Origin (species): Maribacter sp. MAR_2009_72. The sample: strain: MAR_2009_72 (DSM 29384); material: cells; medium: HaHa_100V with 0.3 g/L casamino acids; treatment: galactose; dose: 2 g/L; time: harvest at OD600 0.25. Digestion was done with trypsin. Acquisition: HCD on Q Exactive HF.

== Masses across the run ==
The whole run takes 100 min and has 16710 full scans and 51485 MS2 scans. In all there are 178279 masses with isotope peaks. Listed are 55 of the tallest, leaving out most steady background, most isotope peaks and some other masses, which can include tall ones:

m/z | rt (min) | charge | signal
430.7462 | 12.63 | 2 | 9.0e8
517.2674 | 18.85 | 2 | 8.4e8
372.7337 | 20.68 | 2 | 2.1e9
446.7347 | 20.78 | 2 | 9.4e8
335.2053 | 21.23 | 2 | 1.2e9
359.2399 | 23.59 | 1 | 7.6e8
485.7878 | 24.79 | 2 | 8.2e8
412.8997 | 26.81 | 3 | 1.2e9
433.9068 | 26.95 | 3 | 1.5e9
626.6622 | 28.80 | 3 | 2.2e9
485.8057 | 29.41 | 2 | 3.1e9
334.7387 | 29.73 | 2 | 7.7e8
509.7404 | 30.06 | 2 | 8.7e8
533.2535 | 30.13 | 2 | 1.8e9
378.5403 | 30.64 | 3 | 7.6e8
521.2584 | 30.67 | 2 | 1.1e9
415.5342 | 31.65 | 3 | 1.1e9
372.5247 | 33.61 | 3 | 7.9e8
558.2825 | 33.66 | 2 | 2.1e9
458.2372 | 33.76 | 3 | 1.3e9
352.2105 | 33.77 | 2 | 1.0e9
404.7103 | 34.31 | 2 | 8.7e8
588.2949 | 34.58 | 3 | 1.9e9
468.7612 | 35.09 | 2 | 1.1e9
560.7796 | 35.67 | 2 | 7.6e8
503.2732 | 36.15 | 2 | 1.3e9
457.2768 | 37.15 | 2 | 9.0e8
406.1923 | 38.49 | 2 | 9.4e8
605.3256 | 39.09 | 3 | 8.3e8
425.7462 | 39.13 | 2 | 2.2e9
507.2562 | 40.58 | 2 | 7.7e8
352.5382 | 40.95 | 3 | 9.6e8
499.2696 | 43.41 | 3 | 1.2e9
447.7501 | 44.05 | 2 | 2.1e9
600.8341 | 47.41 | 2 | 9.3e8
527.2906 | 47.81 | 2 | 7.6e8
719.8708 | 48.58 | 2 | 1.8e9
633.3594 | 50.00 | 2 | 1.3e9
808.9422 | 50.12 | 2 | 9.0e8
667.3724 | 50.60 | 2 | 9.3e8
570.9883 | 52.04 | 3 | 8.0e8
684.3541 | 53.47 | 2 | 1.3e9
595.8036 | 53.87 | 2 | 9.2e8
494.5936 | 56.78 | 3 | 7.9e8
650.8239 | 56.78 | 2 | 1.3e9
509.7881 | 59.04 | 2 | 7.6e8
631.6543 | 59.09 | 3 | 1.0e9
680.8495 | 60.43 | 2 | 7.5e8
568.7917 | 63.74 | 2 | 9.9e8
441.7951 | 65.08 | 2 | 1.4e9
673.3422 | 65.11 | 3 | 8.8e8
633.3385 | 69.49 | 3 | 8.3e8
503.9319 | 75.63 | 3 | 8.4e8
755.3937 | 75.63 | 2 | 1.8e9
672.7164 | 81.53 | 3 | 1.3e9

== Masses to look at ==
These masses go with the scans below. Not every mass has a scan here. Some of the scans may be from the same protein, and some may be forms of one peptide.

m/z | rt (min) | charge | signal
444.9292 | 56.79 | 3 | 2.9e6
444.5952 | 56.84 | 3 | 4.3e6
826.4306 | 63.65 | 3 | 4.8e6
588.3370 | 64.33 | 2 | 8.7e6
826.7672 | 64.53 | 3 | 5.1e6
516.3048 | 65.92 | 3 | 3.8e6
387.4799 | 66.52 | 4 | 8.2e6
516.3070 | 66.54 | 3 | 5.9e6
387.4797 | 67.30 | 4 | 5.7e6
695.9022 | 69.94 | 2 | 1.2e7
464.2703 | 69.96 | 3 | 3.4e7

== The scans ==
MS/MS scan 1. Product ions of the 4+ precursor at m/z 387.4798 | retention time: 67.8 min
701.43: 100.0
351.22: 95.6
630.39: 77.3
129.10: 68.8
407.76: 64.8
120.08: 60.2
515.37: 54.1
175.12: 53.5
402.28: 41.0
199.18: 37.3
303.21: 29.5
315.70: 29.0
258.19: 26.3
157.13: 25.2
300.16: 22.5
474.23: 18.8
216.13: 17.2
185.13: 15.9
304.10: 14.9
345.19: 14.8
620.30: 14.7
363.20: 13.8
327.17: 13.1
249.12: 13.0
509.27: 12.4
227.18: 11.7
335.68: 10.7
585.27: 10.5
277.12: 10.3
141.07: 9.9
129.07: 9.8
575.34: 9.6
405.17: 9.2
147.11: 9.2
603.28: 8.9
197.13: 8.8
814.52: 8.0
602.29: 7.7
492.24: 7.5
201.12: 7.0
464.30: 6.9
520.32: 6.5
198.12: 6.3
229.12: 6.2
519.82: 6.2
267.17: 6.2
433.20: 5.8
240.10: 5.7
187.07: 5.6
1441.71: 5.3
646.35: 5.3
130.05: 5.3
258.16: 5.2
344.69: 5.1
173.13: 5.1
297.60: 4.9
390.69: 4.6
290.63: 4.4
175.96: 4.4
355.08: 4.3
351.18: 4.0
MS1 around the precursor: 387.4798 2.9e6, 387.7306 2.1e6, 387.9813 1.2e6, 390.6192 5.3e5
Leading candidate: SKFEQLIADLVKR (99%)
From: Chaperone protein DnaK (dnaK, A0A1H4QIP0, Maribacter dokdonensis)
Assigned peaks:
y1 175.12
y2 303.21
y3 402.28
y4 515.37
y4²⁺ 258.19
y5 630.39
y5²⁺ 315.70
y6 701.43
y6²⁺ 351.22
y7 814.52
y7²⁺ 407.76
y8²⁺ 464.30
b2 216.13
b3 363.20
b4 492.24
b5 620.30
y9-NH3²⁺ 519.82
b2-H2O 198.12
b3-H2O 345.19
b4-H2O 474.23
b5-H2O 602.29
b5-NH3 603.28
internal-IA-CO 157.13
internal-IA 185.13
internal-AD 187.07
internal-LI-CO 199.18
internal-DL-CO 201.12
internal-LI 227.18
internal-DL 229.12
internal-FE-CO 249.12
internal-FE 277.12
internal-IAD 300.16
internal-FEQ 405.17
immonium F 120.08
y9-NH3²⁺ isotope 520.32

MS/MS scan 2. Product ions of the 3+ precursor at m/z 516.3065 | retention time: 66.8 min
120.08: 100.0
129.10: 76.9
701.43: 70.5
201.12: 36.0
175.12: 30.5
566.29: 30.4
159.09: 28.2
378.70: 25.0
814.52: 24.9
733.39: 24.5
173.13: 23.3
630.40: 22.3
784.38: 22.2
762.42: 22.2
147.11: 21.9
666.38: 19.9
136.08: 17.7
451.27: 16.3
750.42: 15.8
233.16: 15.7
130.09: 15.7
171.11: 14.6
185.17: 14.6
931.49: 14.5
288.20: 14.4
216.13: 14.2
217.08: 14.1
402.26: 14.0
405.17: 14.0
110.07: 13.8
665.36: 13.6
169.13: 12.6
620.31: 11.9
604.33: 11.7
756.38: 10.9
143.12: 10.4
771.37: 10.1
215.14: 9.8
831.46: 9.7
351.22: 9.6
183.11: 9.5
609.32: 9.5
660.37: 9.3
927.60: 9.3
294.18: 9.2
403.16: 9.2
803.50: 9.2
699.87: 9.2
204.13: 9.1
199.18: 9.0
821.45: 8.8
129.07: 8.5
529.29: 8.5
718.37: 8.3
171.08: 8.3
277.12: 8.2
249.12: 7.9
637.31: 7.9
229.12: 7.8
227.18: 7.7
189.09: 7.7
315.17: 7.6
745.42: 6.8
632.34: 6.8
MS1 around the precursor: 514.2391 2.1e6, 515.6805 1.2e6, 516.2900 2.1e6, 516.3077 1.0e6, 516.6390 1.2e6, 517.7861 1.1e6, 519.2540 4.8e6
Same neutral mass as scan 1, at another charge. Recurring here: that scan's b2, b5, y1, y5, y6, y6²⁺ and y7.
Leading candidate: SKFEQLIADLVKR (90%)
From: Chaperone protein DnaK (dnaK, A0A1H4QIP0, Maribacter dokdonensis)
Assigned peaks:
y1 175.12
y5 630.40
y6 701.43
y6²⁺ 351.22
y7 814.52
y8 927.60
y11²⁺ 666.38
b2 216.13
b5 620.31
b6 733.39
internal-FEQ 405.17
immonium F 120.08

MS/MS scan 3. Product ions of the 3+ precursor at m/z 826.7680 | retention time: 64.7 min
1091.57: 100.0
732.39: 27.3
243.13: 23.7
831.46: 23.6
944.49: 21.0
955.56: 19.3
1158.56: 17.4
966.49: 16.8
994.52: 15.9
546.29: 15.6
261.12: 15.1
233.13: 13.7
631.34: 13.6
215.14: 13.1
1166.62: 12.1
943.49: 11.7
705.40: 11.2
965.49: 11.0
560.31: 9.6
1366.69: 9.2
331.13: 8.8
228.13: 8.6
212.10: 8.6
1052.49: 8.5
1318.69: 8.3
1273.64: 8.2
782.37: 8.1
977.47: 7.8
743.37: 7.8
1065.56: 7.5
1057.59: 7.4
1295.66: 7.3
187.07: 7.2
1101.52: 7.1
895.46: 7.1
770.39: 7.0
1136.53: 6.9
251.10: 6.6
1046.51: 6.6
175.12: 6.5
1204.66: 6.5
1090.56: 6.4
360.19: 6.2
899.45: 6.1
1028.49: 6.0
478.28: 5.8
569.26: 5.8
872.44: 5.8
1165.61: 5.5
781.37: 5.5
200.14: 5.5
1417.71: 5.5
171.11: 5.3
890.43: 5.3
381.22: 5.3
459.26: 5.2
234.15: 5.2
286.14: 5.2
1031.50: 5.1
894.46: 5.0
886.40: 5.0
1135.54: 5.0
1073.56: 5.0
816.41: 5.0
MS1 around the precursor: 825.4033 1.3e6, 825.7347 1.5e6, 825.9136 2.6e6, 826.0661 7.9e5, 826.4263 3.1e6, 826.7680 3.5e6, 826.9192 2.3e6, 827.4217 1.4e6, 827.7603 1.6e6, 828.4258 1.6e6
Leading candidate: IELSSSAQTEINLPYVTATASGPK as its M+1 isotope (99%)
From: Chaperone protein DnaK (dnaK, A0A1H4QIP0, Maribacter dokdonensis)
Assigned peaks:
y5 459.26
y6 560.31
y7 631.34
y8 732.39
y9 831.46
y10 994.52
y11 1091.57
y11²⁺ 546.29
y12 1204.66
y13 1318.69
y17²⁺ 895.46
b2 243.13
b8 816.41
b10 1046.51
b12 1273.64
y11-H2O 1073.56
y19-H2O²⁺ 965.49
b9-H2O 899.45
b10-H2O 1028.49
a2 215.14
internal-IN-CO 200.14
internal-IN 228.13
internal-PY-CO 233.13
internal-PY 261.12
internal-PYV 360.19

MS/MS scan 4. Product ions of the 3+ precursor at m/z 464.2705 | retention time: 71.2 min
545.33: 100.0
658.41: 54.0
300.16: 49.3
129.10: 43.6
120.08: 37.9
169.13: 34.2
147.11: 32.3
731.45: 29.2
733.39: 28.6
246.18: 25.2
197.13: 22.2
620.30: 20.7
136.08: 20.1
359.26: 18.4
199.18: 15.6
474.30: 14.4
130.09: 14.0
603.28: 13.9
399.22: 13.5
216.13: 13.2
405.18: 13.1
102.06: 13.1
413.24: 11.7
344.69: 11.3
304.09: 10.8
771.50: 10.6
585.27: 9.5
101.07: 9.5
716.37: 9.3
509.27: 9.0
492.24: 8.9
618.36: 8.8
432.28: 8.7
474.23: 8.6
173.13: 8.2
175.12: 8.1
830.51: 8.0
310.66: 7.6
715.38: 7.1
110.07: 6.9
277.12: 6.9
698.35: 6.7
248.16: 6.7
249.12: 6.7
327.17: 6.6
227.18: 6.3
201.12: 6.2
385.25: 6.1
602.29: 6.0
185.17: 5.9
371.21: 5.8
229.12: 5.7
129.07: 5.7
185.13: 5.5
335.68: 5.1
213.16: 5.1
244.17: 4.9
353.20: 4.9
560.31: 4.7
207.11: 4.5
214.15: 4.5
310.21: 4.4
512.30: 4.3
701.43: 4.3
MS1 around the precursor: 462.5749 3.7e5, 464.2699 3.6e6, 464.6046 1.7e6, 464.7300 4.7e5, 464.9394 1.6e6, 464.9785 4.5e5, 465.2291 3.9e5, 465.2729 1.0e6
Against scan 1, this peptide measures about 156.10 Da lighter. The peaks in common include that scan's b2, b4 and b5. Shifted by that mass: scan 1's y2 to 147.11 (y1 here), y3 to 246.18 (y2 here), y4 to 359.26 (y3 here), y6 to 545.33 (y5 here), y7 to 658.41 (y6 here).
Leading candidate: SKFEQLIADLVK (99%)
From: Chaperone protein DnaK (dnaK, A0A1H4QIP0, Maribacter dokdonensis)
Assigned peaks:
y1 147.11
y2 246.18
y3 359.26
y5 545.33
y6 658.41
y7 771.50
b2 216.13
b4 492.24
b5 620.30
b5²⁺ 310.66
b6 733.39
y1-H2O 129.10
y1-NH3 130.09
b4-H2O 474.23
b5-H2O 602.29
b5-NH3 603.28
b6-H2O 715.38
b6-NH3 716.37
internal-IA 185.13
internal-LV-CO 185.17
internal-LI-CO 199.18
internal-DL-CO 201.12
internal-LV 213.16
internal-LI 227.18
internal-DL 229.12
internal-FE-CO 249.12
internal-FE 277.12
internal-IAD 300.16
internal-ADLV 399.22
internal-FEQ 405.18
internal-LIAD 413.24
immonium Q 101.07
immonium E 102.06
immonium F 120.08

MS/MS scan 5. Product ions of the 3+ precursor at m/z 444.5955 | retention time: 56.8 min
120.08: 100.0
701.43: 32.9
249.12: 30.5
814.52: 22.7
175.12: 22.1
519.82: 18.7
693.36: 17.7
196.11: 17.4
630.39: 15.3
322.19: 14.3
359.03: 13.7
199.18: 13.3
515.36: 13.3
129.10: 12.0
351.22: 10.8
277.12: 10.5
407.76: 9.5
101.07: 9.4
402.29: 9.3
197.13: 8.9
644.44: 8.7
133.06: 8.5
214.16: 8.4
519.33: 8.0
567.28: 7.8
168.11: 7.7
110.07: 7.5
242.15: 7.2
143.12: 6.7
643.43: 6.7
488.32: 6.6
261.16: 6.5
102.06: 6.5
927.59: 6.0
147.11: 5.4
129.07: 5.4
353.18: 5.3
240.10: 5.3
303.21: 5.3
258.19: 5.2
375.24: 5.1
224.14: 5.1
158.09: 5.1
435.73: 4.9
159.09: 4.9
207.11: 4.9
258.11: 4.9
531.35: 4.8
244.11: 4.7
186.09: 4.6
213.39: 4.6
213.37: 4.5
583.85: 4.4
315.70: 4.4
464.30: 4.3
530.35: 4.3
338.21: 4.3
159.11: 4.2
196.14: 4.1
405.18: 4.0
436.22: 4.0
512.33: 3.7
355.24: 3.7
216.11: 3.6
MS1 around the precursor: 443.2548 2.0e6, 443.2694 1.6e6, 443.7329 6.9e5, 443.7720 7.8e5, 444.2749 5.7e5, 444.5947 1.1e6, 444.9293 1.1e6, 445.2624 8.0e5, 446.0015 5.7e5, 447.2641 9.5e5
Against scan 1, this peptide measures about 215.13 Da lighter. The peaks in common include that scan's y4²⁺, y5, y5²⁺, y6, y6²⁺, y7, y7²⁺ and y8²⁺. Shifted by that mass: scan 1's b4 to 277.12 (b2 here), b5 to 405.18 (b3 here).
Leading candidate: FEQLIADLVKR (99%)
From: Chaperone protein DnaK (dnaK, A0A1H4QIP0, Maribacter dokdonensis)
Assigned peaks:
y1 175.12
y2 303.21
y3 402.29
y4 515.36
y4²⁺ 258.19
y5 630.39
y5²⁺ 315.70
y6 701.43
y6²⁺ 351.22
y7 814.52
y7²⁺ 407.76
y8 927.59
y8²⁺ 464.30
b2 277.12
b3 405.18
y1-NH3 158.09
y9-H2O²⁺ 519.33
y9-NH3²⁺ 519.82
y10-H2O²⁺ 583.85
a2 249.12
internal-QL-CO 214.16
internal-EQ-H2O 240.10
internal-QL 242.15
internal-EQ 258.11
immonium Q 101.07
immonium E 102.06
immonium F 120.08

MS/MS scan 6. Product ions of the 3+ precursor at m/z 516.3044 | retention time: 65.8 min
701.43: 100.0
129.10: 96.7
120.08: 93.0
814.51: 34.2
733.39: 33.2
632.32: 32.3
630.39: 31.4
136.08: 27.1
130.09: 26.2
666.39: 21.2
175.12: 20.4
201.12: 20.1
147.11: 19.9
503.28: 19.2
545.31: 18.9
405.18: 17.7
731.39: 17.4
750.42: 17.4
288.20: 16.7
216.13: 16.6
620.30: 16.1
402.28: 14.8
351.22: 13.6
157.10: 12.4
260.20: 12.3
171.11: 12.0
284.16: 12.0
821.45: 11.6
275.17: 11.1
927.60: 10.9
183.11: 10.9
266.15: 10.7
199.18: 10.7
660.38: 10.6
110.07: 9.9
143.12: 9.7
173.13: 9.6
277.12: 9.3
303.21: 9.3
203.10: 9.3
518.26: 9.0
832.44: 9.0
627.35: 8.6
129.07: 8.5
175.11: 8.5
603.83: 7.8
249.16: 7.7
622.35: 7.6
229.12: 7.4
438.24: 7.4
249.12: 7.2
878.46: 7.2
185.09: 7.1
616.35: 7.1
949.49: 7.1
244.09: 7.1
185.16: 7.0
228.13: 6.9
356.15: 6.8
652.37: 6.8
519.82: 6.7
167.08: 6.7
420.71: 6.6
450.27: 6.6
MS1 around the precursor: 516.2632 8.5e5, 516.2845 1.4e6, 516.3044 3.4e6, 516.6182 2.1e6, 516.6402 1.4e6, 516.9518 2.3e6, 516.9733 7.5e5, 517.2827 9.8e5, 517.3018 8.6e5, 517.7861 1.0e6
The same neutral mass as scan 1, at another charge, but 2 min earlier. Recurring here: scan 1's b5, y1, y2, y3, y5, y6, y6²⁺ and y7.
Leading candidate: SKFEQLIADLVKR (99%)
From: Chaperone protein DnaK (dnaK, A0A1H4QIP0, Maribacter dokdonensis)
Assigned peaks:
y1 175.12
y2 303.21
y3 402.28
y5 630.39
y6 701.43
y6²⁺ 351.22
y7 814.51
y8 927.60
y11²⁺ 666.39
b2 216.13
b5 620.30
b6 733.39
y9-NH3²⁺ 519.82
internal-FEQ 405.18
internal-FEQL 518.26
immonium F 120.08
Probable co-eluting peptide: TTPSVIAFVEGGEIK/3 at m/z 516.62, with y1 147.11, b2 203.10, y2 260.20, y5 503.28, y6 632.32, y7 731.39, y8 878.46

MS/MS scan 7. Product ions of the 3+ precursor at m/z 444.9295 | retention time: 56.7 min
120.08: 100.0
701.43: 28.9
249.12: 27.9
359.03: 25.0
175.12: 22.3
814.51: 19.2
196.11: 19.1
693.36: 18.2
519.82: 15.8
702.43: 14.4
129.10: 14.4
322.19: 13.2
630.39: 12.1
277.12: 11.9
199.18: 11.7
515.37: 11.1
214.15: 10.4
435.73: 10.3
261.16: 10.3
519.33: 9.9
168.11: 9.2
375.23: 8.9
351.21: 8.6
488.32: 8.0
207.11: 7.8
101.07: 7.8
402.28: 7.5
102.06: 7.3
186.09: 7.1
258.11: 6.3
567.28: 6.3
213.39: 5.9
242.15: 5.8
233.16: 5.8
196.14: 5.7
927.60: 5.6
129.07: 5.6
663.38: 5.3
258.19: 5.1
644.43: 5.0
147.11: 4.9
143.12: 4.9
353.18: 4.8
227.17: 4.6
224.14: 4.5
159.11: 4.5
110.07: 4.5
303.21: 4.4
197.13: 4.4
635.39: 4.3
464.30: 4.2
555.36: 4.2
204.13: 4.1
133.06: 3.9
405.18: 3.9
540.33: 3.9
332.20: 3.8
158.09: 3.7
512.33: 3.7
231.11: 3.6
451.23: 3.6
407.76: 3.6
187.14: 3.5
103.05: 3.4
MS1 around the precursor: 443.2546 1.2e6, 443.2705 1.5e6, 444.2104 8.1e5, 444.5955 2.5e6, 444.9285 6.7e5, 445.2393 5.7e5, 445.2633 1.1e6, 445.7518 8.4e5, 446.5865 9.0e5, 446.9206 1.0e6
Leading candidate: FEQLIADLVKR as its M+1 isotope (99%)
From: Chaperone protein DnaK (dnaK, A0A1H4QIP0, Maribacter dokdonensis)
Assigned peaks:
y1 175.12
y2 303.21
y3 402.28
y4 515.37
y4²⁺ 258.19
y5 630.39
y6 701.43
y6²⁺ 351.21
y7 814.51
y7²⁺ 407.76
y8 927.60
y8²⁺ 464.30
b2 277.12
b3 405.18
y1-NH3 158.09
y9-H2O²⁺ 519.33
y9-NH3²⁺ 519.82
a2 249.12
internal-LI-CO 199.18
internal-QL-CO 214.15
internal-LI 227.17
internal-QL 242.15
internal-EQ 258.11
immonium Q 101.07
immonium E 102.06
immonium F 120.08

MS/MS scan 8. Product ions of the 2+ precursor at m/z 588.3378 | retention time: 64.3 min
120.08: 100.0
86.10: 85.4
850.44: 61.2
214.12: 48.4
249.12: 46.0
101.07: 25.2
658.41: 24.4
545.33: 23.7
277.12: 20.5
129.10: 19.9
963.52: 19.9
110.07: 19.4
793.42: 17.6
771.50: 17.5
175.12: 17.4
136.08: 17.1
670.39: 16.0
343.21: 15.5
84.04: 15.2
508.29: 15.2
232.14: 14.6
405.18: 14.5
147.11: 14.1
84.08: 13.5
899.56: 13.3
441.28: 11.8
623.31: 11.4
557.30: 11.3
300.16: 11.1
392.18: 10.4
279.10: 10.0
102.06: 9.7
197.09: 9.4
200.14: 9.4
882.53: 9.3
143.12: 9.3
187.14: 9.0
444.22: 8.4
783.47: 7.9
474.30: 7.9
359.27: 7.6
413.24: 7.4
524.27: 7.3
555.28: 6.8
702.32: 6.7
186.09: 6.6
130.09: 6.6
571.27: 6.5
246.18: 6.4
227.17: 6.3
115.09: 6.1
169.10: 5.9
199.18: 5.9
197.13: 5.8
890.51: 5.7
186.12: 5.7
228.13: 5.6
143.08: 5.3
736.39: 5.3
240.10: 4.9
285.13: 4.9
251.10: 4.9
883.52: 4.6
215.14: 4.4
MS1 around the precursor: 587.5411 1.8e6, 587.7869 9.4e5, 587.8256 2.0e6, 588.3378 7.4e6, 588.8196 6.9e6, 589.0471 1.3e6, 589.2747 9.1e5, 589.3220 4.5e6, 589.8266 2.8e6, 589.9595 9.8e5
Compared with scan 5, the neutral mass is about 156.10 Da lighter. Shared peaks include scan 5's b2 and b3. Shifted by that mass: scan 5's y2 to 147.11 (y1 here), y3 to 246.18 (y2 here), y4 to 359.27 (y3 here), y5 to 474.30 (y4 here), y6 to 545.33 (y5 here).
Leading candidate: FEQLIADLVK (99%)
From: Chaperone protein DnaK (dnaK, A0A1H4QIP0, Maribacter dokdonensis)
Assigned peaks:
y1 147.11
y2 246.18
y3 359.27
y4 474.30
y5 545.33
y6 658.41
y7 771.50
y8 899.56
b2 277.12
b3 405.18
y1-H2O 129.10
y1-NH3 130.09
y8-NH3 882.53
y8-H2O²⁺ 441.28
a2 249.12
internal-LI-CO 199.18
internal-LI 227.17
internal-IAD 300.16
internal-LIAD 413.24
immonium E-H2O 84.04
immonium K-NH3 84.08
immonium L/I 86.10
immonium Q 101.07
immonium E 102.06
immonium F 120.08
Probable co-eluting peptide: VNIGGLDFSVR/2 at m/z 588.82, with y1 175.12, b2 214.12, y4 508.29, y5 623.31, y6 736.39, y7 793.42, y8 850.44, y9 963.52

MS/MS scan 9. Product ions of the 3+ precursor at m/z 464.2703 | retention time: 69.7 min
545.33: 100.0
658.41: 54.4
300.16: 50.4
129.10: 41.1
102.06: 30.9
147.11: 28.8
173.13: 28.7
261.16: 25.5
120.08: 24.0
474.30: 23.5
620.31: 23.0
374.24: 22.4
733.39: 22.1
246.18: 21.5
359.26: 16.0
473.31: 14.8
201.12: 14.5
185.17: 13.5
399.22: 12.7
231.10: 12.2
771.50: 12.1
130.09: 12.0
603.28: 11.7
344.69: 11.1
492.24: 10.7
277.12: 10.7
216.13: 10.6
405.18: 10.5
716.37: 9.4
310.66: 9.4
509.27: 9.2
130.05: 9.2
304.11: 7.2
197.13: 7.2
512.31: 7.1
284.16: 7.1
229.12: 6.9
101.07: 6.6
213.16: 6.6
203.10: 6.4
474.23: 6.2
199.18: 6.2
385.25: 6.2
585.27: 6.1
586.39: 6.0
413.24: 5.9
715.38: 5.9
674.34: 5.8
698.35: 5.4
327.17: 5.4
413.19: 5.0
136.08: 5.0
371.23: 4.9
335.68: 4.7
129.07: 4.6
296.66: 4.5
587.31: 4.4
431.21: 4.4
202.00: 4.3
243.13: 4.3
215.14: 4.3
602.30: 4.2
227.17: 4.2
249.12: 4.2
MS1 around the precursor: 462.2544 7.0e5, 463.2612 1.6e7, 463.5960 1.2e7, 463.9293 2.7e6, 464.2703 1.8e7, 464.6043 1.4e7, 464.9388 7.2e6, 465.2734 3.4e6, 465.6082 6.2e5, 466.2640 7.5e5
The same precursor as scan 4, but 2 min earlier. The peaks in common include that scan's b5²⁺, b6, y1, y2, y3, y5, y6 and y7.
Leading candidate: SKFEQLIADLVK (99%)
From: Chaperone protein DnaK (dnaK, A0A1H4QIP0, Maribacter dokdonensis)
Assigned peaks:
y1 147.11
y2 246.18
y3 359.26
y5 545.33
y6 658.41
y7 771.50
b2 216.13
b4 492.24
b5 620.31
b5²⁺ 310.66
b6 733.39
y1-H2O 129.10
y1-NH3 130.09
b4-H2O 474.23
b5-H2O 602.30
b5-NH3 603.28
b6-H2O 715.38
b6-NH3 716.37
internal-LV-CO 185.17
internal-LI-CO 199.18
internal-DL-CO 201.12
internal-LV 213.16
internal-LI 227.17
internal-DL 229.12
internal-FE-CO 249.12
internal-FE 277.12
internal-IAD 300.16
internal-ADLV 399.22
internal-FEQ 405.18
immonium Q 101.07
immonium E 102.06
immonium F 120.08

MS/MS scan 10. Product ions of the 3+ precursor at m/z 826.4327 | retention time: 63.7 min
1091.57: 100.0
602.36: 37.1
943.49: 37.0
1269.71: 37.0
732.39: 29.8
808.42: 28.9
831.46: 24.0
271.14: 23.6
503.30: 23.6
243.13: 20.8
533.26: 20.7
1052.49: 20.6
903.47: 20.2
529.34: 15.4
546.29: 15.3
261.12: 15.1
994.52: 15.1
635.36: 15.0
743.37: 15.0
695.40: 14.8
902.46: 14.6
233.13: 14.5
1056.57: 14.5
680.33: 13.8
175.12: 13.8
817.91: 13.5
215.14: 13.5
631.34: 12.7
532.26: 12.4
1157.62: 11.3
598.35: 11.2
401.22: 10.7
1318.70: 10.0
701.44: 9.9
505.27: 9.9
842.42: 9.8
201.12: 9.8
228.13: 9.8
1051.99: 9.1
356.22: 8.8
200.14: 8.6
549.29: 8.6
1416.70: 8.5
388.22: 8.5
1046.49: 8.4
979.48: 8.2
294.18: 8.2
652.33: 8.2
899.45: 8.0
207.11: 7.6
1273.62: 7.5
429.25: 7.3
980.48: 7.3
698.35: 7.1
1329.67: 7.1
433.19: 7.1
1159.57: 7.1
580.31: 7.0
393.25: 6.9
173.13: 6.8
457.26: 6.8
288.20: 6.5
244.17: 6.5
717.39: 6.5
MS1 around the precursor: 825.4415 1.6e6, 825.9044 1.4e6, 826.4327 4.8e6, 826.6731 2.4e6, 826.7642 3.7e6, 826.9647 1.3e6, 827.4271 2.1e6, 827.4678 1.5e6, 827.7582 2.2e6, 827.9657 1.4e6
Leading candidate: IELSSSAQTEINLPYVTATASGPK (99%)
From: Chaperone protein DnaK (dnaK, A0A1H4QIP0, Maribacter dokdonensis)
Assigned peaks:
y2 244.17
y4 388.22
y7 631.34
y8 732.39
y9 831.46
y10 994.52
y11 1091.57
y11²⁺ 546.29
y13 1318.70
b2 243.13
b3 356.22
b10 1046.49
b11 1159.57
b12 1273.62
b9-H2O 899.45
a2 215.14

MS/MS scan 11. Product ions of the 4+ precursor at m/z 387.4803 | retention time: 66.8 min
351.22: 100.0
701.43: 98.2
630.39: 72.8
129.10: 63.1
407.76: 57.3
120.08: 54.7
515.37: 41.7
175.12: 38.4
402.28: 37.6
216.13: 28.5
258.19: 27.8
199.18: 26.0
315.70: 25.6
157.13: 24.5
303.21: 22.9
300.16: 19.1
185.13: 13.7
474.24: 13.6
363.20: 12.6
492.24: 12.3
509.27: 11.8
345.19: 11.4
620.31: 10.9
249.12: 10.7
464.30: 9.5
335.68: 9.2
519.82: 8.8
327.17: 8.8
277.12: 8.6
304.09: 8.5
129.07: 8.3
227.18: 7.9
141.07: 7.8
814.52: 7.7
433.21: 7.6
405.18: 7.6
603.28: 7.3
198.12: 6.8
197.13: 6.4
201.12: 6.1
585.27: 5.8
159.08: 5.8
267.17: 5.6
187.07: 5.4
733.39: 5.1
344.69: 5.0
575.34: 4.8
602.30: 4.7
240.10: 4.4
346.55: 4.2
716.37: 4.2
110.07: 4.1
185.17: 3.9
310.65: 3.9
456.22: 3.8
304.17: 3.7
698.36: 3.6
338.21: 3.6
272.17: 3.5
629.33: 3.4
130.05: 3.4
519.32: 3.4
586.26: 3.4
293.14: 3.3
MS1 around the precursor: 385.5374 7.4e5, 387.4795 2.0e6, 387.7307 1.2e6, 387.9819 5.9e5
The same neutral mass as scan 6, in a different charge state. Shared peaks include scan 6's b6, y1, y2, y3, y5, y6, y6²⁺ and y7.
Leading candidate: SKFEQLIADLVKR (99%)
From: Chaperone protein DnaK (dnaK, A0A1H4QIP0, Maribacter dokdonensis)
Assigned peaks:
y1 175.12
y2 303.21
y3 402.28
y4 515.37
y4²⁺ 258.19
y5 630.39
y5²⁺ 315.70
y6 701.43
y6²⁺ 351.22
y7 814.52
y7²⁺ 407.76
y8²⁺ 464.30
b2 216.13
b3 363.20
b4 492.24
b5 620.31
b5²⁺ 310.65
b6 733.39
y9-H2O²⁺ 519.32
y9-NH3²⁺ 519.82
b2-H2O 198.12
b3-H2O 345.19
b4-H2O 474.24
b5-H2O 602.30
b5-NH3 603.28
b6-NH3 716.37
internal-IA-CO 157.13
internal-AD-CO 159.08
internal-IA 185.13
internal-AD 187.07
internal-LI-CO 199.18
internal-LI 227.18
internal-FE-CO 249.12
internal-FE 277.12
internal-IAD 300.16
internal-FEQ 405.18
immonium F 120.08

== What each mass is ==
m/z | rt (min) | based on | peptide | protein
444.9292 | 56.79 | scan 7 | FEQLIADLVKR as its M+1 isotope | dnaK
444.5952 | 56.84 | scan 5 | FEQLIADLVKR | dnaK
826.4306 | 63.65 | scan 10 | IELSSSAQTEINLPYVTATASGPK | dnaK
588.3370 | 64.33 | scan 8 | FEQLIADLVK | dnaK
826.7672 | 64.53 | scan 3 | IELSSSAQTEINLPYVTATASGPK as its M+1 isotope | dnaK
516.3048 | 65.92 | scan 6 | SKFEQLIADLVKR | dnaK
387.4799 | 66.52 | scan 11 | SKFEQLIADLVKR | dnaK
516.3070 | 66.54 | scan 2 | SKFEQLIADLVKR | dnaK
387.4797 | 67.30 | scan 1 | SKFEQLIADLVKR | dnaK
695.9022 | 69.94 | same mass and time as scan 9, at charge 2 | SKFEQLIADLVK | dnaK
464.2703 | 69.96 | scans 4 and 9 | SKFEQLIADLVK | dnaK

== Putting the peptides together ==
- Scans 1, 2, 3, 4, 5, 6, 7, 8, 9, 10 and 11: 5 peptides of Chaperone protein DnaK (dnaK, A0A1H4QIP0, Maribacter dokdonensis). These scans cover residues 265-288 and 297-309 of its 634 residues.